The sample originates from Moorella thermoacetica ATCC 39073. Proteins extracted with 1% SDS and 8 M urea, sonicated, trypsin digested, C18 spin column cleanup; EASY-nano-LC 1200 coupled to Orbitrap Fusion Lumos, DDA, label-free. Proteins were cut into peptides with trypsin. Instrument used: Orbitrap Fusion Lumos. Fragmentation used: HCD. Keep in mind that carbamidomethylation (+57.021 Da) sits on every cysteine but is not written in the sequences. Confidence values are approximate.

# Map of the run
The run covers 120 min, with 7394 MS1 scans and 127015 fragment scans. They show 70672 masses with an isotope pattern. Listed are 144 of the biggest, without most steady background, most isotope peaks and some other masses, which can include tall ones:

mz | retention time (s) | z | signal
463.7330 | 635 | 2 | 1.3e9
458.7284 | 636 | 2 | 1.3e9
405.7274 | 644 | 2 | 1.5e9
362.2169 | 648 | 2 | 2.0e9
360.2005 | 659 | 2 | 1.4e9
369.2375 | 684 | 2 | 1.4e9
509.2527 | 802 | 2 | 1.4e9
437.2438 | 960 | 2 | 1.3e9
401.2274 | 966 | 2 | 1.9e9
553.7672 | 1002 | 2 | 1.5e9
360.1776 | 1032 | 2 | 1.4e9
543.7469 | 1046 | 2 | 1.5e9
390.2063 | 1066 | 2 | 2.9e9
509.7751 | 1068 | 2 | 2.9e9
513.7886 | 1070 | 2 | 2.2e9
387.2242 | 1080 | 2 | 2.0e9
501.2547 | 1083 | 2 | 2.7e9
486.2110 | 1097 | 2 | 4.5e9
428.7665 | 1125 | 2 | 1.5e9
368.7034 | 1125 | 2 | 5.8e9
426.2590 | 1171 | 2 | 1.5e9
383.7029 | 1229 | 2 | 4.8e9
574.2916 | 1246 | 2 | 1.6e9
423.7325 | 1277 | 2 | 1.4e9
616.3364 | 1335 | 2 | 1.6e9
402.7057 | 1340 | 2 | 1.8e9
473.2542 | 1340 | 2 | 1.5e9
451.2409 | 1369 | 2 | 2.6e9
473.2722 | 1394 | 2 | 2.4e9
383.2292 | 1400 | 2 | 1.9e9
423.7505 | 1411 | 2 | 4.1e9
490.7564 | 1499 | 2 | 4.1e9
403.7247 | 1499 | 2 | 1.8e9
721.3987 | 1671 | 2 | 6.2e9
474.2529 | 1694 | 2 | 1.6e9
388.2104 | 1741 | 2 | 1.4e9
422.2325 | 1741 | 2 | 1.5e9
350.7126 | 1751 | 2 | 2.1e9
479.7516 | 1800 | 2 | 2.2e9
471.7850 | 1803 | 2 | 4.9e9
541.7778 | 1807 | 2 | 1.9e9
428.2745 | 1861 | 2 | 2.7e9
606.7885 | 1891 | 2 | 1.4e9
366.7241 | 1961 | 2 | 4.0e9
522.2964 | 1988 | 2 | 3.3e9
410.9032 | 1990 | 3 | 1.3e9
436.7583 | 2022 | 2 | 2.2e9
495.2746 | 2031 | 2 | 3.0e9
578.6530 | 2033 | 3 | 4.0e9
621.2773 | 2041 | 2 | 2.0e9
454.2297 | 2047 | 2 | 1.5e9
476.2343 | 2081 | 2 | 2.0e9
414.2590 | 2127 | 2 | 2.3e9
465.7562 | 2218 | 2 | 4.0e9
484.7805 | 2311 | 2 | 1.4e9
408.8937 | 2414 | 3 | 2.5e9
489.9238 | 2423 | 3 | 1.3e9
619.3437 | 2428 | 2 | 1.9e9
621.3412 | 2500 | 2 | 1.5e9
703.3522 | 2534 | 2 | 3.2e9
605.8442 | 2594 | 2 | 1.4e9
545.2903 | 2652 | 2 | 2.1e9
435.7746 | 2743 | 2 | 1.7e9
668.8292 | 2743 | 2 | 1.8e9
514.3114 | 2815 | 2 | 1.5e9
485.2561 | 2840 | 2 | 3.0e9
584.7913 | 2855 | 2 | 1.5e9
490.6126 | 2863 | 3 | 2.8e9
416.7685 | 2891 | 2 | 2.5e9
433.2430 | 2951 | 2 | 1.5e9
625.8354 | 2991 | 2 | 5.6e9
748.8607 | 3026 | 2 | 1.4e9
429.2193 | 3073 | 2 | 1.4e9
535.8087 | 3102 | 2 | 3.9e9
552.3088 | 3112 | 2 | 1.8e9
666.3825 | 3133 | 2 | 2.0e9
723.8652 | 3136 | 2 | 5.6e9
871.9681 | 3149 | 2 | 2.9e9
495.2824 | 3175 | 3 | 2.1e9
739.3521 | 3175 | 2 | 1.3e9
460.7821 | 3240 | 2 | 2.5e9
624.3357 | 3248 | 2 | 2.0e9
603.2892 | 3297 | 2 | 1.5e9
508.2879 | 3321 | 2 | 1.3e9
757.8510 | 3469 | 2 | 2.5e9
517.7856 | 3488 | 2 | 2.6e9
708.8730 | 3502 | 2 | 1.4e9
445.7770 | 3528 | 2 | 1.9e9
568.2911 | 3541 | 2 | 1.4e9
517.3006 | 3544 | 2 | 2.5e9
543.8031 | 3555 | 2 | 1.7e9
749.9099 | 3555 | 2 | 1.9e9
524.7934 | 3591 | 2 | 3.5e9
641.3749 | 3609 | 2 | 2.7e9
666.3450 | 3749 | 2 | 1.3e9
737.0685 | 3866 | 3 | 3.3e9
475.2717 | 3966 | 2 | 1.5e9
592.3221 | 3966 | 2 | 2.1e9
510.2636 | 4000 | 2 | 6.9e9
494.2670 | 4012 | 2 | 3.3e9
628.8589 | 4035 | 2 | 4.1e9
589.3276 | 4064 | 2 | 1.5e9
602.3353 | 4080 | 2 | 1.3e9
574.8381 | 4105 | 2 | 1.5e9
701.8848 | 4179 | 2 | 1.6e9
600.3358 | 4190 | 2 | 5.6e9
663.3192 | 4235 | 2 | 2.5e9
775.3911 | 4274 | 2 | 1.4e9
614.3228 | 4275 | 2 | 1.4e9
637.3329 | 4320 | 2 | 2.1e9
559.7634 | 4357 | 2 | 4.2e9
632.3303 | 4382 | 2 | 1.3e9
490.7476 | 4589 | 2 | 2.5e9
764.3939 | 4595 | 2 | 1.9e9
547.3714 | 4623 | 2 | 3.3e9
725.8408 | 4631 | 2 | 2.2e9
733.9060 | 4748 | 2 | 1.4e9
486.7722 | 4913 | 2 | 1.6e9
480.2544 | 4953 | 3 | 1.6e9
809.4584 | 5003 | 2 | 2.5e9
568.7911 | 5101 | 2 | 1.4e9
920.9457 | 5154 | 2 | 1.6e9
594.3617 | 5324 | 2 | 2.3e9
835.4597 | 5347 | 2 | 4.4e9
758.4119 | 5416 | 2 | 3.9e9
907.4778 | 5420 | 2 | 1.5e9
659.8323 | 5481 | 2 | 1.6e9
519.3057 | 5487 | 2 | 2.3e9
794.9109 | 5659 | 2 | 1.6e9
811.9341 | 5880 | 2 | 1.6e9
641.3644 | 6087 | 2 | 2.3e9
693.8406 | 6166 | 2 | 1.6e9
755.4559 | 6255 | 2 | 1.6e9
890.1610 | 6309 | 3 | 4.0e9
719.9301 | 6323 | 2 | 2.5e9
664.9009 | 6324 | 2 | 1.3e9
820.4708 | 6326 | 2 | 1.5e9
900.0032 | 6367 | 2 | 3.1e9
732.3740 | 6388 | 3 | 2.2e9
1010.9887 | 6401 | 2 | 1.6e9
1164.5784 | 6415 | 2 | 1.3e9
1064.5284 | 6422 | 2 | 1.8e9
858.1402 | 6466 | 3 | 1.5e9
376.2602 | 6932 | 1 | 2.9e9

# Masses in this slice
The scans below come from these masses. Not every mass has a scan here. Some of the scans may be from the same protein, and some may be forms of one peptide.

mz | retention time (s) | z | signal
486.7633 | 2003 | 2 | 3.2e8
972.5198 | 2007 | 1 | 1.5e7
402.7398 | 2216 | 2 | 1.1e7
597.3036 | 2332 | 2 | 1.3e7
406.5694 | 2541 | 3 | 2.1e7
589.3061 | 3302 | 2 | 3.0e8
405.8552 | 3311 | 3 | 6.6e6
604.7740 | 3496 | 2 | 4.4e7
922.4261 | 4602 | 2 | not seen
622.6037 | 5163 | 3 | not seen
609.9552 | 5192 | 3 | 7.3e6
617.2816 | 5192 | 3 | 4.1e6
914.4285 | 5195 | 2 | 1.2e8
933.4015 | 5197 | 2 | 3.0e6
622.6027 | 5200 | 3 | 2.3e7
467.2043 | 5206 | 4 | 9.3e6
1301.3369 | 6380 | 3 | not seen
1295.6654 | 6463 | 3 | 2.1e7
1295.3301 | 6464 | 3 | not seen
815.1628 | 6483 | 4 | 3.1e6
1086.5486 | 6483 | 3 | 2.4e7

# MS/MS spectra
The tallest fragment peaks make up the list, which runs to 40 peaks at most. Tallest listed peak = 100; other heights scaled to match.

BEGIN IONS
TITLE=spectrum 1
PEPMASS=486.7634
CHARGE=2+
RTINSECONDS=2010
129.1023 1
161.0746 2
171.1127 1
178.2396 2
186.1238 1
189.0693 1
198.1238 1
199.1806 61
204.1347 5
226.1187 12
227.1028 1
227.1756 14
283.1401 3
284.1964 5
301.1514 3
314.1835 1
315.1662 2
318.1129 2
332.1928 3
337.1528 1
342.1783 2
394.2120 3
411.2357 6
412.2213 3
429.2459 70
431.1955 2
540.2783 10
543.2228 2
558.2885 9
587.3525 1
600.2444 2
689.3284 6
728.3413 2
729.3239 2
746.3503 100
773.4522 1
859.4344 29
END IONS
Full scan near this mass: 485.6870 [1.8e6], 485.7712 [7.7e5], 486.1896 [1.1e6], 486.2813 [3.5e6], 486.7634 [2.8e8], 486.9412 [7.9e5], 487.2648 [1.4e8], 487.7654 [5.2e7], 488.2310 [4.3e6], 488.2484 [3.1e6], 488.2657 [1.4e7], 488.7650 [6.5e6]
Ranked matches:
1. ILGMEPQGK | 99%
From: Elongation factor G (Moth_1142, Q2RJD3)
What each peak is:
| m/z | ion |
|---|---|
| 204.1347 | y2 |
| 332.1928 | y3 |
| 429.2459 | y4 |
| 558.2885 | y5 |
| 689.3284 | y6 |
| 746.3503 | y7 |
| 859.4344 | y8 |
| 227.1756 | b2 |
| 284.1964 | b3 |
| 129.1023 | y1-H2O |
| 186.1238 | y2-H2O |
| 314.1835 | y3-H2O |
| 315.1662 | y3-NH3 |
| 411.2357 | y4-H2O |
| 412.2213 | y4-NH3 |
| 540.2783 | y5-H2O |
| 728.3413 | y7-H2O |
| 729.3239 | y7-NH3 |
| 199.1806 | a2 |
| 161.0746 | GM-CO internal |
| 171.1127 | LG internal |
| 189.0693 | GM internal |
| 198.1238 | PQ-CO internal |
| 226.1187 | PQ internal |
| 227.1028 | EP internal |
| 283.1401 | PQG internal |
| 318.1129 | GME internal |
| 431.1955 | LGME internal |

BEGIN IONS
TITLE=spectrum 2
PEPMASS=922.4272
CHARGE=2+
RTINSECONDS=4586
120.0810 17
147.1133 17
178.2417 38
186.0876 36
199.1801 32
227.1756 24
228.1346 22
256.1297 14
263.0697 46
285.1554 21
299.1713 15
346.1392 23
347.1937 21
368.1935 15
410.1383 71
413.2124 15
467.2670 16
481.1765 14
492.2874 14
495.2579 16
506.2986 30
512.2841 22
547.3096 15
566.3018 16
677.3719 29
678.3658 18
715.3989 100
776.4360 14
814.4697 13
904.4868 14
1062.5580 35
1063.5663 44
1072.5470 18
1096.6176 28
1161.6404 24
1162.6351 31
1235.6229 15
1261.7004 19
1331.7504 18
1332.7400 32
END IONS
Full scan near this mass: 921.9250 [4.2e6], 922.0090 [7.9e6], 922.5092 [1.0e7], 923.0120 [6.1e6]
Ranked matches:
1. M(ox)DFAQYEEVPASIAEK | 99%
From: Elongation factor G (Moth_1142, Q2RJD3)
What each peak is:
| m/z | ion |
|---|---|
| 147.1133 | y1 |
| 347.1937 | y3 |
| 547.3096 | y5 |
| 715.3989 | y7 |
| 814.4697 | y8 |
| 1072.5470 | y10 |
| 1235.6229 | y11 |
| 263.0697 | b2 |
| 410.1383 | b3 |
| 481.1765 | b4 |
| 346.1392 | b3-CH4SO |
| 256.1297 | PAS internal |
| 120.0810 | imm. F |
Probable co-eluting peptide: ANLNVAVVGTGAVGQTMLK, charge 2, m/z 922.01; its peaks: b2 186.0876, b3 299.1713, b4 413.2124, y4 492.2874, b5 512.2841, y7 776.4360, y11 1062.5580

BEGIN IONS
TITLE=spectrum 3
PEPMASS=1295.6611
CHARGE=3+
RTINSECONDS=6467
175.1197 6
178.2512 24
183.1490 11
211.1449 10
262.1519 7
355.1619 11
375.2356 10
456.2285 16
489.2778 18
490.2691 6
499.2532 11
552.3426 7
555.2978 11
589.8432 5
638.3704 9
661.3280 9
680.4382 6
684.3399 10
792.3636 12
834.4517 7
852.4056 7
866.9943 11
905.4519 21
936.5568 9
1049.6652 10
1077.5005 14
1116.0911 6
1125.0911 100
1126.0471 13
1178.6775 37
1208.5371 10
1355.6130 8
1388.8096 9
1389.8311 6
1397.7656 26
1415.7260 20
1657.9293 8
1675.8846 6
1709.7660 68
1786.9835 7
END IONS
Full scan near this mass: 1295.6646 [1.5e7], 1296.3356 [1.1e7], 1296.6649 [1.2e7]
Ranked matches:
1. AVEQAKPVLLEPIMNVEITVPEQFMGDIMGDLNSR selected as M+1 | 95%
From: Elongation factor G (Moth_1142, Q2RJD3)
What each peak is:
| m/z | ion |
|---|---|
| 175.1197 | y1 |
| 262.1519 | y2 |
| 489.2778 | y4 |
| 661.3280 | y6 |
| 792.3636 | y7 |
| 905.4519 | y8 |
| 1077.5005 | y10 |
| 1208.5371 | y11 |
| 1355.6130 | y12 |
| 1709.7660 | y15 |
| 1126.0471 | y20++ |
| 499.2532 | b5 |
| 936.5568 | b9 |
| 1178.6775 | b11 |
| 589.8432 | b11++ |
| 638.3704 | b12++ |
| 1388.8096 | b13 |
| 866.9943 | b16++ |
| 183.1490 | PI-CO internal |
| 211.1449 | PI internal |
| 355.1619 | PEQ internal |
| 456.2285 | PIMN internal |
| 552.3426 | PVLLE internal |
| 555.2978 | PIMNV internal |
| 684.3399 | PIMNVE internal |

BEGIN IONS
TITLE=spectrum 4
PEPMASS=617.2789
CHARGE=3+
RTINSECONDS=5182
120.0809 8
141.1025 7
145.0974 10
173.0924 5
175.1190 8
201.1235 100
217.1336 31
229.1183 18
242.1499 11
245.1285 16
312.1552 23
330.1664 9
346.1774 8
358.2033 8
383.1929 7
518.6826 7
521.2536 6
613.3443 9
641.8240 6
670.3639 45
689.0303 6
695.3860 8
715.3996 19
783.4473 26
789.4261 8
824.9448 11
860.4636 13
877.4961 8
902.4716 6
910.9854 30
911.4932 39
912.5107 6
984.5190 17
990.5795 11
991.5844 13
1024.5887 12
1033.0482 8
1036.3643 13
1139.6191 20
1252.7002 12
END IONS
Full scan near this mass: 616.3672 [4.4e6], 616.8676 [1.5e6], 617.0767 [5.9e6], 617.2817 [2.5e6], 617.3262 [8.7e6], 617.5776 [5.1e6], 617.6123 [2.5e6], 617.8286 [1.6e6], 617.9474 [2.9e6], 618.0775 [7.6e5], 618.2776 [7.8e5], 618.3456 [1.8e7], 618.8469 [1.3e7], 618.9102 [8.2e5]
Ranked matches:
1. MDFAQYEEVPASIAEK with a sodium ion in place of a proton (+21.982 Da); the site is not settled | 40%
2. another sequence or form | 60%
From: Elongation factor G (Moth_1142, Q2RJD3), if the peptide is right
What each peak is:
| m/z | ion |
|---|---|
| 715.3996 | y7 |
| 358.2033 | y7++ |
| 1036.3643 | b8 |
| 330.1664 | y3-NH3 |
| 120.0809 | imm. F |

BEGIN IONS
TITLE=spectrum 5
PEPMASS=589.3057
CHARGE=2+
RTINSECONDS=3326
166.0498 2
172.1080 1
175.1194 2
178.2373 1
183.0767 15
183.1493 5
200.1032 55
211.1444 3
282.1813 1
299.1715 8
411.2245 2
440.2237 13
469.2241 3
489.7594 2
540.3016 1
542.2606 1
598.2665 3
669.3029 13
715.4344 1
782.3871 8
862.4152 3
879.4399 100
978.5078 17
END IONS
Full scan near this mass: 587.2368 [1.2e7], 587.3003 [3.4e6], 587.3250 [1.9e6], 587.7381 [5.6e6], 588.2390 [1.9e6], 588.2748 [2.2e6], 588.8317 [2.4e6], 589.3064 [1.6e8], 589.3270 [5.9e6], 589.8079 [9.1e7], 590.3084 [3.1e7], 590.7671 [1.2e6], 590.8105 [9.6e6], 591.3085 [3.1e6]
Ranked matches:
1. AQVPLAEMYR | 99%
From: Elongation factor G (Moth_1142, Q2RJD3)
What each peak is:
| m/z | ion |
|---|---|
| 175.1194 | y1 |
| 469.2241 | y3 |
| 598.2665 | y4 |
| 669.3029 | y5 |
| 782.3871 | y6 |
| 879.4399 | y7 |
| 440.2237 | y7++ |
| 978.5078 | y8 |
| 489.7594 | y8++ |
| 200.1032 | b2 |
| 299.1715 | b3 |
| 862.4152 | y7-NH3 |
| 183.0767 | b2-NH3 |
| 172.1080 | a2 |
| 183.1493 | PL-CO internal |
| 211.1444 | PL internal |
| 282.1813 | PLA internal |
| 411.2245 | PLAE internal |
| 542.2606 | PLAEM internal |

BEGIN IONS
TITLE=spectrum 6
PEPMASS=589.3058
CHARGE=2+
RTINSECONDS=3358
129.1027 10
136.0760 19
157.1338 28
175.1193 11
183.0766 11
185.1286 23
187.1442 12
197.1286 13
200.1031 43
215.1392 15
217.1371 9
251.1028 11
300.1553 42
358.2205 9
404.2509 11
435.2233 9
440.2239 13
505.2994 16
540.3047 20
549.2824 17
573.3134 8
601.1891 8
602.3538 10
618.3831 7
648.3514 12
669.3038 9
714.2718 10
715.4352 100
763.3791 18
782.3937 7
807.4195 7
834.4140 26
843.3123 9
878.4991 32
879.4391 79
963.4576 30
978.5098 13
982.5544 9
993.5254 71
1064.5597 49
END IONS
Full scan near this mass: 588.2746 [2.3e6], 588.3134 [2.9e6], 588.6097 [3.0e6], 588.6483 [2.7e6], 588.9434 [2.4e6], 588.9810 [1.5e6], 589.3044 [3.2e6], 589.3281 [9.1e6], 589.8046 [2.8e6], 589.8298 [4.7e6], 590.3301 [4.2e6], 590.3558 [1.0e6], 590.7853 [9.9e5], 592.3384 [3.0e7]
Same precursor as scan 5. Recurring here: that scan's b2, y1, y5, y6, y7, y7++ and y8.
Ranked matches:
1. AQVPLAEMYR | 99%
From: Elongation factor G (Moth_1142, Q2RJD3)
What each peak is:
| m/z | ion |
|---|---|
| 175.1193 | y1 |
| 669.3038 | y5 |
| 782.3937 | y6 |
| 879.4391 | y7 |
| 440.2239 | y7++ |
| 978.5098 | y8 |
| 200.1031 | b2 |
| 183.0766 | b2-NH3 |
| 136.0760 | imm. Y |
Probable co-eluting peptide: IADYPLTSGLK, charge 2, m/z 589.33; its peaks: b2 185.1286, b3 300.1553, y4 404.2509, y5 505.2994, y6 618.3831, y7 715.4352, y8 878.4991, y9 993.5254, y10 1064.5597

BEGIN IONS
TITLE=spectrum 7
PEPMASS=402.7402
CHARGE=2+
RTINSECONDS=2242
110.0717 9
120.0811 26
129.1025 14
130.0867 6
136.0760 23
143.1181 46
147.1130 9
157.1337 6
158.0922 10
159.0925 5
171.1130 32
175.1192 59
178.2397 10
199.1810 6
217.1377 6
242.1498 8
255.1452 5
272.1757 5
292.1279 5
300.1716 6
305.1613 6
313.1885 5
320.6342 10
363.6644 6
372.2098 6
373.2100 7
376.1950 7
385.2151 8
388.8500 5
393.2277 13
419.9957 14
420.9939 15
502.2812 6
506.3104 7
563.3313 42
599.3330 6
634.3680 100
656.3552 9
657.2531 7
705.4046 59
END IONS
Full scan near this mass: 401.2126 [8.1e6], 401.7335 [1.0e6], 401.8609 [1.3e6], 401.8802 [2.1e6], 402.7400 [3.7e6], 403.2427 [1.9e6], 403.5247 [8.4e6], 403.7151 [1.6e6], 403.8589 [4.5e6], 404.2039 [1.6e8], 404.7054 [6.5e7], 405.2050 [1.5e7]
Ranked matches:
1. VAAGLAFR | 99%
From: Elongation factor G (Moth_1142, Q2RJD3)
What each peak is:
| m/z | ion |
|---|---|
| 175.1192 | y1 |
| 393.2277 | y3 |
| 506.3104 | y4 |
| 563.3313 | y5 |
| 634.3680 | y6 |
| 705.4046 | y7 |
| 171.1130 | b2 |
| 242.1498 | b3 |
| 158.0922 | y1-NH3 |
| 305.1613 | y2-NH3 |
| 376.1950 | y3-NH3 |
| 143.1181 | a2 |
| 313.1885 | AAGL internal |
| 120.0811 | imm. F |

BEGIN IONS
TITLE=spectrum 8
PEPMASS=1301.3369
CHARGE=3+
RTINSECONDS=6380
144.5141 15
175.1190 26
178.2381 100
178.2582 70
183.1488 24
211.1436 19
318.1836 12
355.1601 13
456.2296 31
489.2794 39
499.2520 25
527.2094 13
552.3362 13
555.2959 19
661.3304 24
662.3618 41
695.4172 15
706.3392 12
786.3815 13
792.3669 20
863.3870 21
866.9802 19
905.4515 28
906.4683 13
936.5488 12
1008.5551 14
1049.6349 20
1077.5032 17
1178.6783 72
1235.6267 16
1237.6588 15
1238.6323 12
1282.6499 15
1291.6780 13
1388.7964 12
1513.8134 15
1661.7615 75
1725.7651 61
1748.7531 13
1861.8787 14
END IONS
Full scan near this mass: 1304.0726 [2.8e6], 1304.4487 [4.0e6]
Ranked matches:
1. AVEQAKPVLLEPIMNVEITVPEQFM(ox)GDIMGDLNSR selected as M+2 | 90%
From: Elongation factor G (Moth_1142, Q2RJD3)
What each peak is:
| m/z | ion |
|---|---|
| 175.1190 | y1 |
| 489.2794 | y4 |
| 661.3304 | y6 |
| 792.3669 | y7 |
| 905.4515 | y8 |
| 1077.5032 | y10 |
| 1725.7651 | y15 |
| 863.3870 | y15++ |
| 499.2520 | b5 |
| 936.5488 | b9 |
| 1049.6349 | b10 |
| 1178.6783 | b11 |
| 1388.7964 | b13 |
| 866.9802 | b16++ |
| 1661.7615 | y15-CH4SO |
| 1861.8787 | y17-CH4SO |
| 355.1601 | PEQ internal |
| 456.2296 | PIMN internal |
| 552.3362 | PVLLE internal |
| 555.2959 | PIMNV internal |

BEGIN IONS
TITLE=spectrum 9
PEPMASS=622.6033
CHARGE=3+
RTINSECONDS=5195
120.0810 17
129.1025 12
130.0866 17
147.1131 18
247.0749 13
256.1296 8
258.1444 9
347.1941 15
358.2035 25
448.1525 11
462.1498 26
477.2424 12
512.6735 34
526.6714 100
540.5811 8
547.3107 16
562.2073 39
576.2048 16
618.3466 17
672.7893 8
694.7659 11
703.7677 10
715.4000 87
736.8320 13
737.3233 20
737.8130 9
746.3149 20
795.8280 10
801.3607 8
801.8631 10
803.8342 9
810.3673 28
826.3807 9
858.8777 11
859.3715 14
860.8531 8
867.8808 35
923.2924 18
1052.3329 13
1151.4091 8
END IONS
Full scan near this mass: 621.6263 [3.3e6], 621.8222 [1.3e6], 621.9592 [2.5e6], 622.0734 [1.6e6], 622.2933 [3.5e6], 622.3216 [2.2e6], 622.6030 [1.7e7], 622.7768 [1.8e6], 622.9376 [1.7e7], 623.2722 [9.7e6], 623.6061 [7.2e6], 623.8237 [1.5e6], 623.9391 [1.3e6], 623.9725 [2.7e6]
Against scan 2, this peptide measures about 21.95 Da heavier. Shared peaks include that scan's y1, y3, y5 and y7.
Ranked matches:
1. MDFAQYEEVPASIAEK + a calcium ion in place of two protons (+37.947 Da) (site open) | 90%
From: Elongation factor G (Moth_1142, Q2RJD3)
What each peak is:
| m/z | ion |
|---|---|
| 147.1131 | y1 |
| 347.1941 | y3 |
| 547.3107 | y5 |
| 618.3466 | y6 |
| 715.4000 | y7 |
| 358.2035 | y7++ |
| 736.8320 | y13++ |
| 810.3673 | y14++ |
| 540.5811 | y14+++ |
| 867.8808 | y15++ |
| 247.0749 | b2 |
| 923.2924 | b7 |
| 1052.3329 | b8 |
| 1151.4091 | b9 |
| 129.1025 | y1-H2O |
| 130.0866 | y1-NH3 |
| 258.1444 | y2-H2O |
| 801.3607 | y14-H2O++ |
| 858.8777 | y15-H2O++ |
| 859.3715 | y15-NH3++ |
| 256.1296 | PAS internal |
| 120.0810 | imm. F |
| 801.8631 | y14-H2O++ M+1 |

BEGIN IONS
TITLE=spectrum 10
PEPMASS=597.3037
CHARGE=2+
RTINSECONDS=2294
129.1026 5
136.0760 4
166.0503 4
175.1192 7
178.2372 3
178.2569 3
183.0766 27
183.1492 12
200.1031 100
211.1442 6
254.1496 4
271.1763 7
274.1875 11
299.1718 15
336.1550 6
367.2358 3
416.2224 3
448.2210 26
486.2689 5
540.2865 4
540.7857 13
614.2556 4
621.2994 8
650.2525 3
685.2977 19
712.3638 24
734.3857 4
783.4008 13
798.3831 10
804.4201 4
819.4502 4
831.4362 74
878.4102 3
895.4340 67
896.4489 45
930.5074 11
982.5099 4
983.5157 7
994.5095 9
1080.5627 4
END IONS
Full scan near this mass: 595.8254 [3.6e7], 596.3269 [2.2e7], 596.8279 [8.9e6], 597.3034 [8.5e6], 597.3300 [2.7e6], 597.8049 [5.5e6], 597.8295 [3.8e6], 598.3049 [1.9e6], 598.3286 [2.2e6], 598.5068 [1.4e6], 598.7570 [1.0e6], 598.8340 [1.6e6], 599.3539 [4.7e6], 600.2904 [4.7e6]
Relative to scan 6, the neutral mass is about 16.00 Da heavier. Shared peaks include that scan's b2 and y1. Shifted by that mass, divided by the ion's charge: scan 6's y5 to 685.2977, y6 to 798.3831, y7 to 895.4340, y7++ to 448.2210, y8 to 994.5095.
Ranked matches:
1. AQVPLAEM(ox)YR | 99%
From: Elongation factor G (Moth_1142, Q2RJD3)
What each peak is:
| m/z | ion |
|---|---|
| 175.1192 | y1 |
| 614.2556 | y4 |
| 685.2977 | y5 |
| 798.3831 | y6 |
| 895.4340 | y7 |
| 448.2210 | y7++ |
| 994.5095 | y8 |
| 200.1031 | b2 |
| 299.1718 | b3 |
| 621.2994 | y5-CH4SO |
| 734.3857 | y6-CH4SO |
| 831.4362 | y7-CH4SO |
| 878.4102 | y7-NH3 |
| 416.2224 | y7-CH4SO++ |
| 930.5074 | y8-CH4SO |
| 183.0766 | b2-NH3 |
| 271.1763 | a3 |
| 183.1492 | PL-CO internal |
| 211.1442 | PL internal |
| 136.0760 | imm. Y |

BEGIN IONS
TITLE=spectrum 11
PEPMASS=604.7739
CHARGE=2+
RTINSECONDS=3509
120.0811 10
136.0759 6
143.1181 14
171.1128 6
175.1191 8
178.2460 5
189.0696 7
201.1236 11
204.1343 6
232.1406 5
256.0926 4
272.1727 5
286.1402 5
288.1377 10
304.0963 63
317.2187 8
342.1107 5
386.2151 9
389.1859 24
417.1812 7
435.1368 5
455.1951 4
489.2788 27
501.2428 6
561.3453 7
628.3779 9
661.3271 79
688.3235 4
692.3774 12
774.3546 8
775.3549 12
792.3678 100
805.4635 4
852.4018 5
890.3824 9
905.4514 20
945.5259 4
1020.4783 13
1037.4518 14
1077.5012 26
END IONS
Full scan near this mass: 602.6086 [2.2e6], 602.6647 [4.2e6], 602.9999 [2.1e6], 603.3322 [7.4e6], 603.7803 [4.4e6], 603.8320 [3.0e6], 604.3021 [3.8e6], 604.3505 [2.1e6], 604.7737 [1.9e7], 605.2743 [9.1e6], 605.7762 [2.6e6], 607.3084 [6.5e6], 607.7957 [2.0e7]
Ranked matches:
1. MGDIMGDLNSR | 99%
From: Elongation factor G (Moth_1142, Q2RJD3)
What each peak is:
| m/z | ion |
|---|---|
| 175.1191 | y1 |
| 489.2788 | y4 |
| 661.3271 | y6 |
| 792.3678 | y7 |
| 905.4514 | y8 |
| 1020.4783 | y9 |
| 1077.5012 | y10 |
| 189.0696 | b2 |
| 304.0963 | b3 |
| 417.1812 | b4 |
| 774.3546 | y7-H2O |
| 389.1859 | a4 |
| 286.1402 | GDI internal |

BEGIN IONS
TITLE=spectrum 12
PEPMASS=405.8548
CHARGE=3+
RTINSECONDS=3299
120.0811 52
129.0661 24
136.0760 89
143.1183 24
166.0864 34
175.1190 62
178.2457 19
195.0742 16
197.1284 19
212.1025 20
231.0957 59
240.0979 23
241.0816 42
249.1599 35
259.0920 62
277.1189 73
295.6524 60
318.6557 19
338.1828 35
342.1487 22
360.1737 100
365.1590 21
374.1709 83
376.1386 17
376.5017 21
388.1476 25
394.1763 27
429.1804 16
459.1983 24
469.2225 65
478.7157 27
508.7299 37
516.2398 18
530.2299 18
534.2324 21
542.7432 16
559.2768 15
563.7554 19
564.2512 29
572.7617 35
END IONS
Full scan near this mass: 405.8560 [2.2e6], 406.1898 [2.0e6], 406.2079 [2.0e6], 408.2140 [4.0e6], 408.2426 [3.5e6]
Relative to scan 5, the neutral mass is about 37.95 Da heavier. Recurring here: that scan's y1 and y3. Moved by the same mass, divided by the ion's charge: that scan's y7++ to 459.1983, y8++ to 508.7299.
Ranked matches:
1. AQVPLAEMYR plus a calcium ion in place of two protons (+37.947 Da), site not determined | 90%
From: Elongation factor G (Moth_1142, Q2RJD3)
What each peak is:
| m/z | ion |
|---|---|
| 175.1190 | y1 |
| 338.1828 | y2 |
| 469.2225 | y3 |
| 459.1983 | y7++ |
| 508.7299 | y8++ |
| 572.7617 | y9++ |
| 563.7554 | y9-H2O++ |
| 564.2512 | y9-NH3++ |
| 136.0760 | imm. Y |

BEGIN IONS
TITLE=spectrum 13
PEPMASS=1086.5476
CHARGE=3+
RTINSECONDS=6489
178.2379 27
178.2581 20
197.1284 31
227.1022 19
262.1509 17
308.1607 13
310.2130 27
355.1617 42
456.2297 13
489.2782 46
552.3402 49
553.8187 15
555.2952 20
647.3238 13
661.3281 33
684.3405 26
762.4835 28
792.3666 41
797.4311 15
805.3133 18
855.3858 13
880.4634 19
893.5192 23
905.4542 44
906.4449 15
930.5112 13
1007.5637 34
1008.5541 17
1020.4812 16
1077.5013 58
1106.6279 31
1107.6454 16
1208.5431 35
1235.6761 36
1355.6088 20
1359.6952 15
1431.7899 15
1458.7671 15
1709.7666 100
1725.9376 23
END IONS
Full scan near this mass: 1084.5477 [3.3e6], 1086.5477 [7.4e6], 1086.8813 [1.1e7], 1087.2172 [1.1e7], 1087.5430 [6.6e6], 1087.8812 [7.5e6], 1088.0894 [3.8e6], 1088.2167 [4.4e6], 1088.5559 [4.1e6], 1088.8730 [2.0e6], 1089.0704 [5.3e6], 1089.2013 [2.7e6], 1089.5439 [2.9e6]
Against scan 11, this peptide measures about 2049.09 Da heavier. Shared peaks include that scan's y4, y6, y7, y8, y9 and y10.
Ranked matches:
1. PVLLEPIMNVEITVPEQFMGDIMGDLNSR | 99%
From: Elongation factor G (Moth_1142, Q2RJD3)
What each peak is:
| m/z | ion |
|---|---|
| 262.1509 | y2 |
| 489.2782 | y4 |
| 661.3281 | y6 |
| 792.3666 | y7 |
| 905.4542 | y8 |
| 1020.4812 | y9 |
| 1077.5013 | y10 |
| 1208.5431 | y11 |
| 1355.6088 | y12 |
| 1709.7666 | y15 |
| 855.3858 | y15++ |
| 197.1284 | b2 |
| 310.2130 | b3 |
| 552.3402 | b5 |
| 762.4835 | b7 |
| 893.5192 | b8 |
| 1007.5637 | b9 |
| 1106.6279 | b10 |
| 1235.6761 | b11 |
| 1431.7899 | b13-H2O |
| 227.1022 | EP internal |
| 355.1617 | PEQ internal |
| 456.2297 | PIMN internal |
| 555.2952 | PIMNV internal |
| 684.3405 | PIMNVE internal |

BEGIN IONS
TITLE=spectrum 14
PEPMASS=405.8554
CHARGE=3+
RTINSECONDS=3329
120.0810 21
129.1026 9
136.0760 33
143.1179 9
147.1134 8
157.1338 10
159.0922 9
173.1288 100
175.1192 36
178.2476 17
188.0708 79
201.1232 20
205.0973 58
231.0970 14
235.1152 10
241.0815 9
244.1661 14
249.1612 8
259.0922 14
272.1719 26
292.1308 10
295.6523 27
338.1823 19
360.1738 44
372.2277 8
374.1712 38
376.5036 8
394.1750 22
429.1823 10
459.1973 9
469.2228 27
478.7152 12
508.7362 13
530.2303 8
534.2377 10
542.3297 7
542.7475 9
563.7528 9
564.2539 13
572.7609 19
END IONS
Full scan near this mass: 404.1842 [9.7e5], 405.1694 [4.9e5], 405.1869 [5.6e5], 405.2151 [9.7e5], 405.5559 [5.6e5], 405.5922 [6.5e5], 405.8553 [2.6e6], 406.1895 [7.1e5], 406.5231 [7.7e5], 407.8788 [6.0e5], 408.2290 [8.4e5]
The same precursor as scan 12 and at about the same time. Shared peaks include that scan's y1, y2, y3, y7++, y8++ and y9++.
Ranked matches:
1. AQVPLAEMYR with a calcium ion in place of two protons (+37.947 Da); the site is not settled | 90%
From: Elongation factor G (Moth_1142, Q2RJD3)
What each peak is:
| m/z | ion |
|---|---|
| 175.1192 | y1 |
| 338.1823 | y2 |
| 469.2228 | y3 |
| 235.1152 | y3++ |
| 459.1973 | y7++ |
| 508.7362 | y8++ |
| 572.7609 | y9++ |
| 563.7528 | y9-H2O++ |
| 136.0760 | imm. Y |

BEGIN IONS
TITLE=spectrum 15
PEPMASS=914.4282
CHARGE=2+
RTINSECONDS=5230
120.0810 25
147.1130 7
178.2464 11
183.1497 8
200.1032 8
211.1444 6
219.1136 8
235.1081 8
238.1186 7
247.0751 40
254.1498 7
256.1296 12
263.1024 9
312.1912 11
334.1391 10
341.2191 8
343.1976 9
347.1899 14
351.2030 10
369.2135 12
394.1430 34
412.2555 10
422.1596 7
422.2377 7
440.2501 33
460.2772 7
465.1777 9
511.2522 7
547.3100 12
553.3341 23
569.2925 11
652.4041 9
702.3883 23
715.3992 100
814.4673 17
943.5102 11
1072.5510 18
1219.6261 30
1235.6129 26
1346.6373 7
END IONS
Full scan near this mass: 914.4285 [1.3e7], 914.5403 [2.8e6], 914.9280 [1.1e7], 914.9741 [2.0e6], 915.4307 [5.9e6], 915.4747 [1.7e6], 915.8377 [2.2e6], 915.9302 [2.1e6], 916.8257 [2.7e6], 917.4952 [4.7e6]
Against scan 2, the neutral mass is about 16.00 Da lighter. Recurring here: scan 2's y1, y3, y5, y7, y8, y10 and y11. Moved by the same mass: scan 2's b2 to 247.0751, b3 to 394.1430, b4 to 465.1777.
Ranked matches:
1. MDFAQYEEVPASIAEK | 99%
From: Elongation factor G (Moth_1142, Q2RJD3)
What each peak is:
| m/z | ion |
|---|---|
| 147.1130 | y1 |
| 347.1899 | y3 |
| 460.2772 | y4 |
| 547.3100 | y5 |
| 715.3992 | y7 |
| 814.4673 | y8 |
| 943.5102 | y9 |
| 1072.5510 | y10 |
| 1235.6129 | y11 |
| 247.0751 | b2 |
| 394.1430 | b3 |
| 465.1777 | b4 |
| 1346.6373 | y12-NH3 |
| 200.1032 | AQ internal |
| 219.1136 | FA internal |
| 235.1081 | DF-CO internal |
| 238.1186 | PAS-H2O internal |
| 256.1296 | PAS internal |
| 263.1024 | DF internal |
| 334.1391 | DFA internal |
| 343.1976 | ASIA internal |
| 369.2135 | PASI internal |
| 422.1596 | YEE internal |
| 440.2501 | PASIA internal |
| 569.2925 | PASIAE internal |
| 120.0810 | imm. F |

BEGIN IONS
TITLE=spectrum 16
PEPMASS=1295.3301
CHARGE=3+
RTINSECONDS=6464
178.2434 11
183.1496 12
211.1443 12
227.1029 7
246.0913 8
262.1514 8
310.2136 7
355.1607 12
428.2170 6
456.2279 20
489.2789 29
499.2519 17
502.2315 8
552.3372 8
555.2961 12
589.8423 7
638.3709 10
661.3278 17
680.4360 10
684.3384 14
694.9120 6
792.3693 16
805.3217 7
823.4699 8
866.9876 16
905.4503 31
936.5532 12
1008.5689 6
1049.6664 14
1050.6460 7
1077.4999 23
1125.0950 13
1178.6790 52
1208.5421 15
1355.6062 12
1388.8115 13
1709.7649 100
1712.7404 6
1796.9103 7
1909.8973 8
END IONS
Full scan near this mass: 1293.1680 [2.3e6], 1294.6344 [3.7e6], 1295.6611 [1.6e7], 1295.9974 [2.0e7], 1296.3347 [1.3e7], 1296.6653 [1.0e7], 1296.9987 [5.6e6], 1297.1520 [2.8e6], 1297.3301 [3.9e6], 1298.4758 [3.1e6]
Compared with scan 13, this peptide measures about 626.35 Da heavier. Recurring here: that scan's y4, y6, y7, y8, y10, y11, y12 and y15. Shifted by that mass: scan 13's b2 to 823.4699 (b8 here), b3 to 936.5532 (b9 here), b5 to 1178.6790 (b11 here), b7 to 1388.8115 (b13 here).
Ranked matches:
1. AVEQAKPVLLEPIMNVEITVPEQFMGDIMGDLNSR | 99%
From: Elongation factor G (Moth_1142, Q2RJD3)
What each peak is:
| m/z | ion |
|---|---|
| 262.1514 | y2 |
| 489.2789 | y4 |
| 661.3278 | y6 |
| 792.3693 | y7 |
| 905.4503 | y8 |
| 1077.4999 | y10 |
| 1208.5421 | y11 |
| 1355.6062 | y12 |
| 1709.7649 | y15 |
| 1909.8973 | y17 |
| 428.2170 | b4 |
| 499.2519 | b5 |
| 823.4699 | b8 |
| 936.5532 | b9 |
| 1178.6790 | b11 |
| 589.8423 | b11++ |
| 638.3709 | b12++ |
| 1388.8115 | b13 |
| 694.9120 | b13++ |
| 866.9876 | b16++ |
| 502.2315 | y9-NH3++ |
| 183.1496 | PI-CO internal |
| 211.1443 | PI internal |
| 227.1029 | EP internal |
| 246.0913 | MN internal |
| 310.2136 | PVL internal |
| 355.1607 | PEQ internal |
| 456.2279 | PIMN internal |
| 552.3372 | PVLLE internal |
| 555.2961 | PIMNV internal |
| 684.3384 | PIMNVE internal |

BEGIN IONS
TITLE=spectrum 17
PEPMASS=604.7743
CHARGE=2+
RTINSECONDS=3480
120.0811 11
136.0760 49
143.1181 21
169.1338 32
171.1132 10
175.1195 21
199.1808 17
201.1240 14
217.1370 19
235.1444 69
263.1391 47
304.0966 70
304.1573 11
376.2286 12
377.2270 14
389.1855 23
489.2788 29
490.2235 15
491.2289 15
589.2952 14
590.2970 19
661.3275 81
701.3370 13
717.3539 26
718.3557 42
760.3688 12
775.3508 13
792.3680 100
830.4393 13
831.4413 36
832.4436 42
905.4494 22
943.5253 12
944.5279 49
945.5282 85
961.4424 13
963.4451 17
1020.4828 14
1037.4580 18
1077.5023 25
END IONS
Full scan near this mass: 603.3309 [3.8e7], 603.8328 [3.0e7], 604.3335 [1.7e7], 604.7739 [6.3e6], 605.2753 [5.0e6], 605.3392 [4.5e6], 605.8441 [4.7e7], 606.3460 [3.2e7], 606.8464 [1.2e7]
The same precursor as scan 11 and at about the same time. The peaks in common include that scan's b3, y1, y4, y6, y7, y8, y9 and y10.
Ranked matches:
1. MGDIMGDLNSR | 99%
From: Elongation factor G (Moth_1142, Q2RJD3)
What each peak is:
| m/z | ion |
|---|---|
| 175.1195 | y1 |
| 489.2788 | y4 |
| 661.3275 | y6 |
| 792.3680 | y7 |
| 905.4494 | y8 |
| 1020.4828 | y9 |
| 1077.5023 | y10 |
| 304.0966 | b3 |

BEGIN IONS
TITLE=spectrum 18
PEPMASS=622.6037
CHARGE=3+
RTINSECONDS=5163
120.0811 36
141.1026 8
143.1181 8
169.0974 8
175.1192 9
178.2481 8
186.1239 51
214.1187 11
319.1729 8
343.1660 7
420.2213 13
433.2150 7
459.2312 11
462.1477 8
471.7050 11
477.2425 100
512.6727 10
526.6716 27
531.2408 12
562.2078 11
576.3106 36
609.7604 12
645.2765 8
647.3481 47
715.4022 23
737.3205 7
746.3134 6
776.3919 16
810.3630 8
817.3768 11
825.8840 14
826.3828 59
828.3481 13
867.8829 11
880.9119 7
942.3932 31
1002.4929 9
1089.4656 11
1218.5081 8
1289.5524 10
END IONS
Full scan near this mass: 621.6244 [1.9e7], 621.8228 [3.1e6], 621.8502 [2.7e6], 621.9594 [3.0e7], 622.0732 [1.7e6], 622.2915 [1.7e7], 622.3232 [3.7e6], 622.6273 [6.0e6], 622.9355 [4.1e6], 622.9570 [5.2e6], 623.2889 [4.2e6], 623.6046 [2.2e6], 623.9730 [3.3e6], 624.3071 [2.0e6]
Ranked matches:
1. MDFAQYEEVPASIAEK plus a calcium ion in place of two protons (+37.947 Da), site not determined | 40%
2. another sequence or form | 60%
From: Elongation factor G (Moth_1142, Q2RJD3), if the peptide is right
What each peak is:
| m/z | ion |
|---|---|
| 715.4022 | y7 |
| 810.3630 | y14++ |
| 867.8829 | y15++ |
| 120.0811 | imm. F |

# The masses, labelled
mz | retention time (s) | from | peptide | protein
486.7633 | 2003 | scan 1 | ILGMEPQGK | Elongation factor G (Q2RJD3)
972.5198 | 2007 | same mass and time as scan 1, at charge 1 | ILGMEPQGK | Elongation factor G (Q2RJD3)
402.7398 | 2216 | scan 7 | VAAGLAFR | Elongation factor G (Q2RJD3)
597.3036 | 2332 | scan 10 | AQVPLAEM(ox)YR | Elongation factor G (Q2RJD3)
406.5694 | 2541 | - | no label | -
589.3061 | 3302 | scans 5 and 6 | AQVPLAEMYR | Elongation factor G (Q2RJD3)
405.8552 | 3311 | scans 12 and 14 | AQVPLAEMYR + a calcium ion in place of two protons (+37.947 Da) (site open) | Elongation factor G (Q2RJD3)
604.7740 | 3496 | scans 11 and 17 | MGDIMGDLNSR | Elongation factor G (Q2RJD3)
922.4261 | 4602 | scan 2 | M(ox)DFAQYEEVPASIAEK | Elongation factor G (Q2RJD3)
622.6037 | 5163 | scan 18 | MDFAQYEEVPASIAEK + a calcium ion in place of two protons (+37.947 Da) (site open) (only a guess) | Elongation factor G (Q2RJD3), if the peptide is right
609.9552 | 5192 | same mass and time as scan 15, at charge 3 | MDFAQYEEVPASIAEK | Elongation factor G (Q2RJD3)
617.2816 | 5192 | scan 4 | MDFAQYEEVPASIAEK with a sodium ion in place of a proton (+21.982 Da); the site is not settled (only a guess) | Elongation factor G (Q2RJD3), if the peptide is right
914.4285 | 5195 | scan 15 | MDFAQYEEVPASIAEK | Elongation factor G (Q2RJD3)
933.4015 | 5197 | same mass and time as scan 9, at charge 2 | MDFAQYEEVPASIAEK with a calcium ion in place of two protons (+37.947 Da); the site is not settled | Elongation factor G (Q2RJD3)
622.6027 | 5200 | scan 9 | MDFAQYEEVPASIAEK with a calcium ion in place of two protons (+37.947 Da); the site is not settled | Elongation factor G (Q2RJD3)
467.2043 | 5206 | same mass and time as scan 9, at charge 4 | MDFAQYEEVPASIAEK + a calcium ion in place of two protons (+37.947 Da) (site open) | Elongation factor G (Q2RJD3)
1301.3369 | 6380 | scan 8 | AVEQAKPVLLEPIMNVEITVPEQFM(ox)GDIMGDLNSR selected as M+2 | Elongation factor G (Q2RJD3)
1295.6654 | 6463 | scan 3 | AVEQAKPVLLEPIMNVEITVPEQFMGDIMGDLNSR selected as M+1 | Elongation factor G (Q2RJD3)
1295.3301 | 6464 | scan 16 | AVEQAKPVLLEPIMNVEITVPEQFMGDIMGDLNSR | Elongation factor G (Q2RJD3)
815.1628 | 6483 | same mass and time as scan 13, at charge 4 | PVLLEPIMNVEITVPEQFMGDIMGDLNSR | Elongation factor G (Q2RJD3)
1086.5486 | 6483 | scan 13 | PVLLEPIMNVEITVPEQFMGDIMGDLNSR | Elongation factor G (Q2RJD3)

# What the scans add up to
- Scans 1, 2, 3, 5, 6, 7, 8, 9, 10, 11, 12, 13, 14, 15, 16 and 17: 7 peptides of Elongation factor G (Moth_1142, Q2RJD3). These scans cover residues 567-574, 576-610, 614-622, 628-637 and 654-669 of its 680 residues. Scans 4 and 18 may belong here too.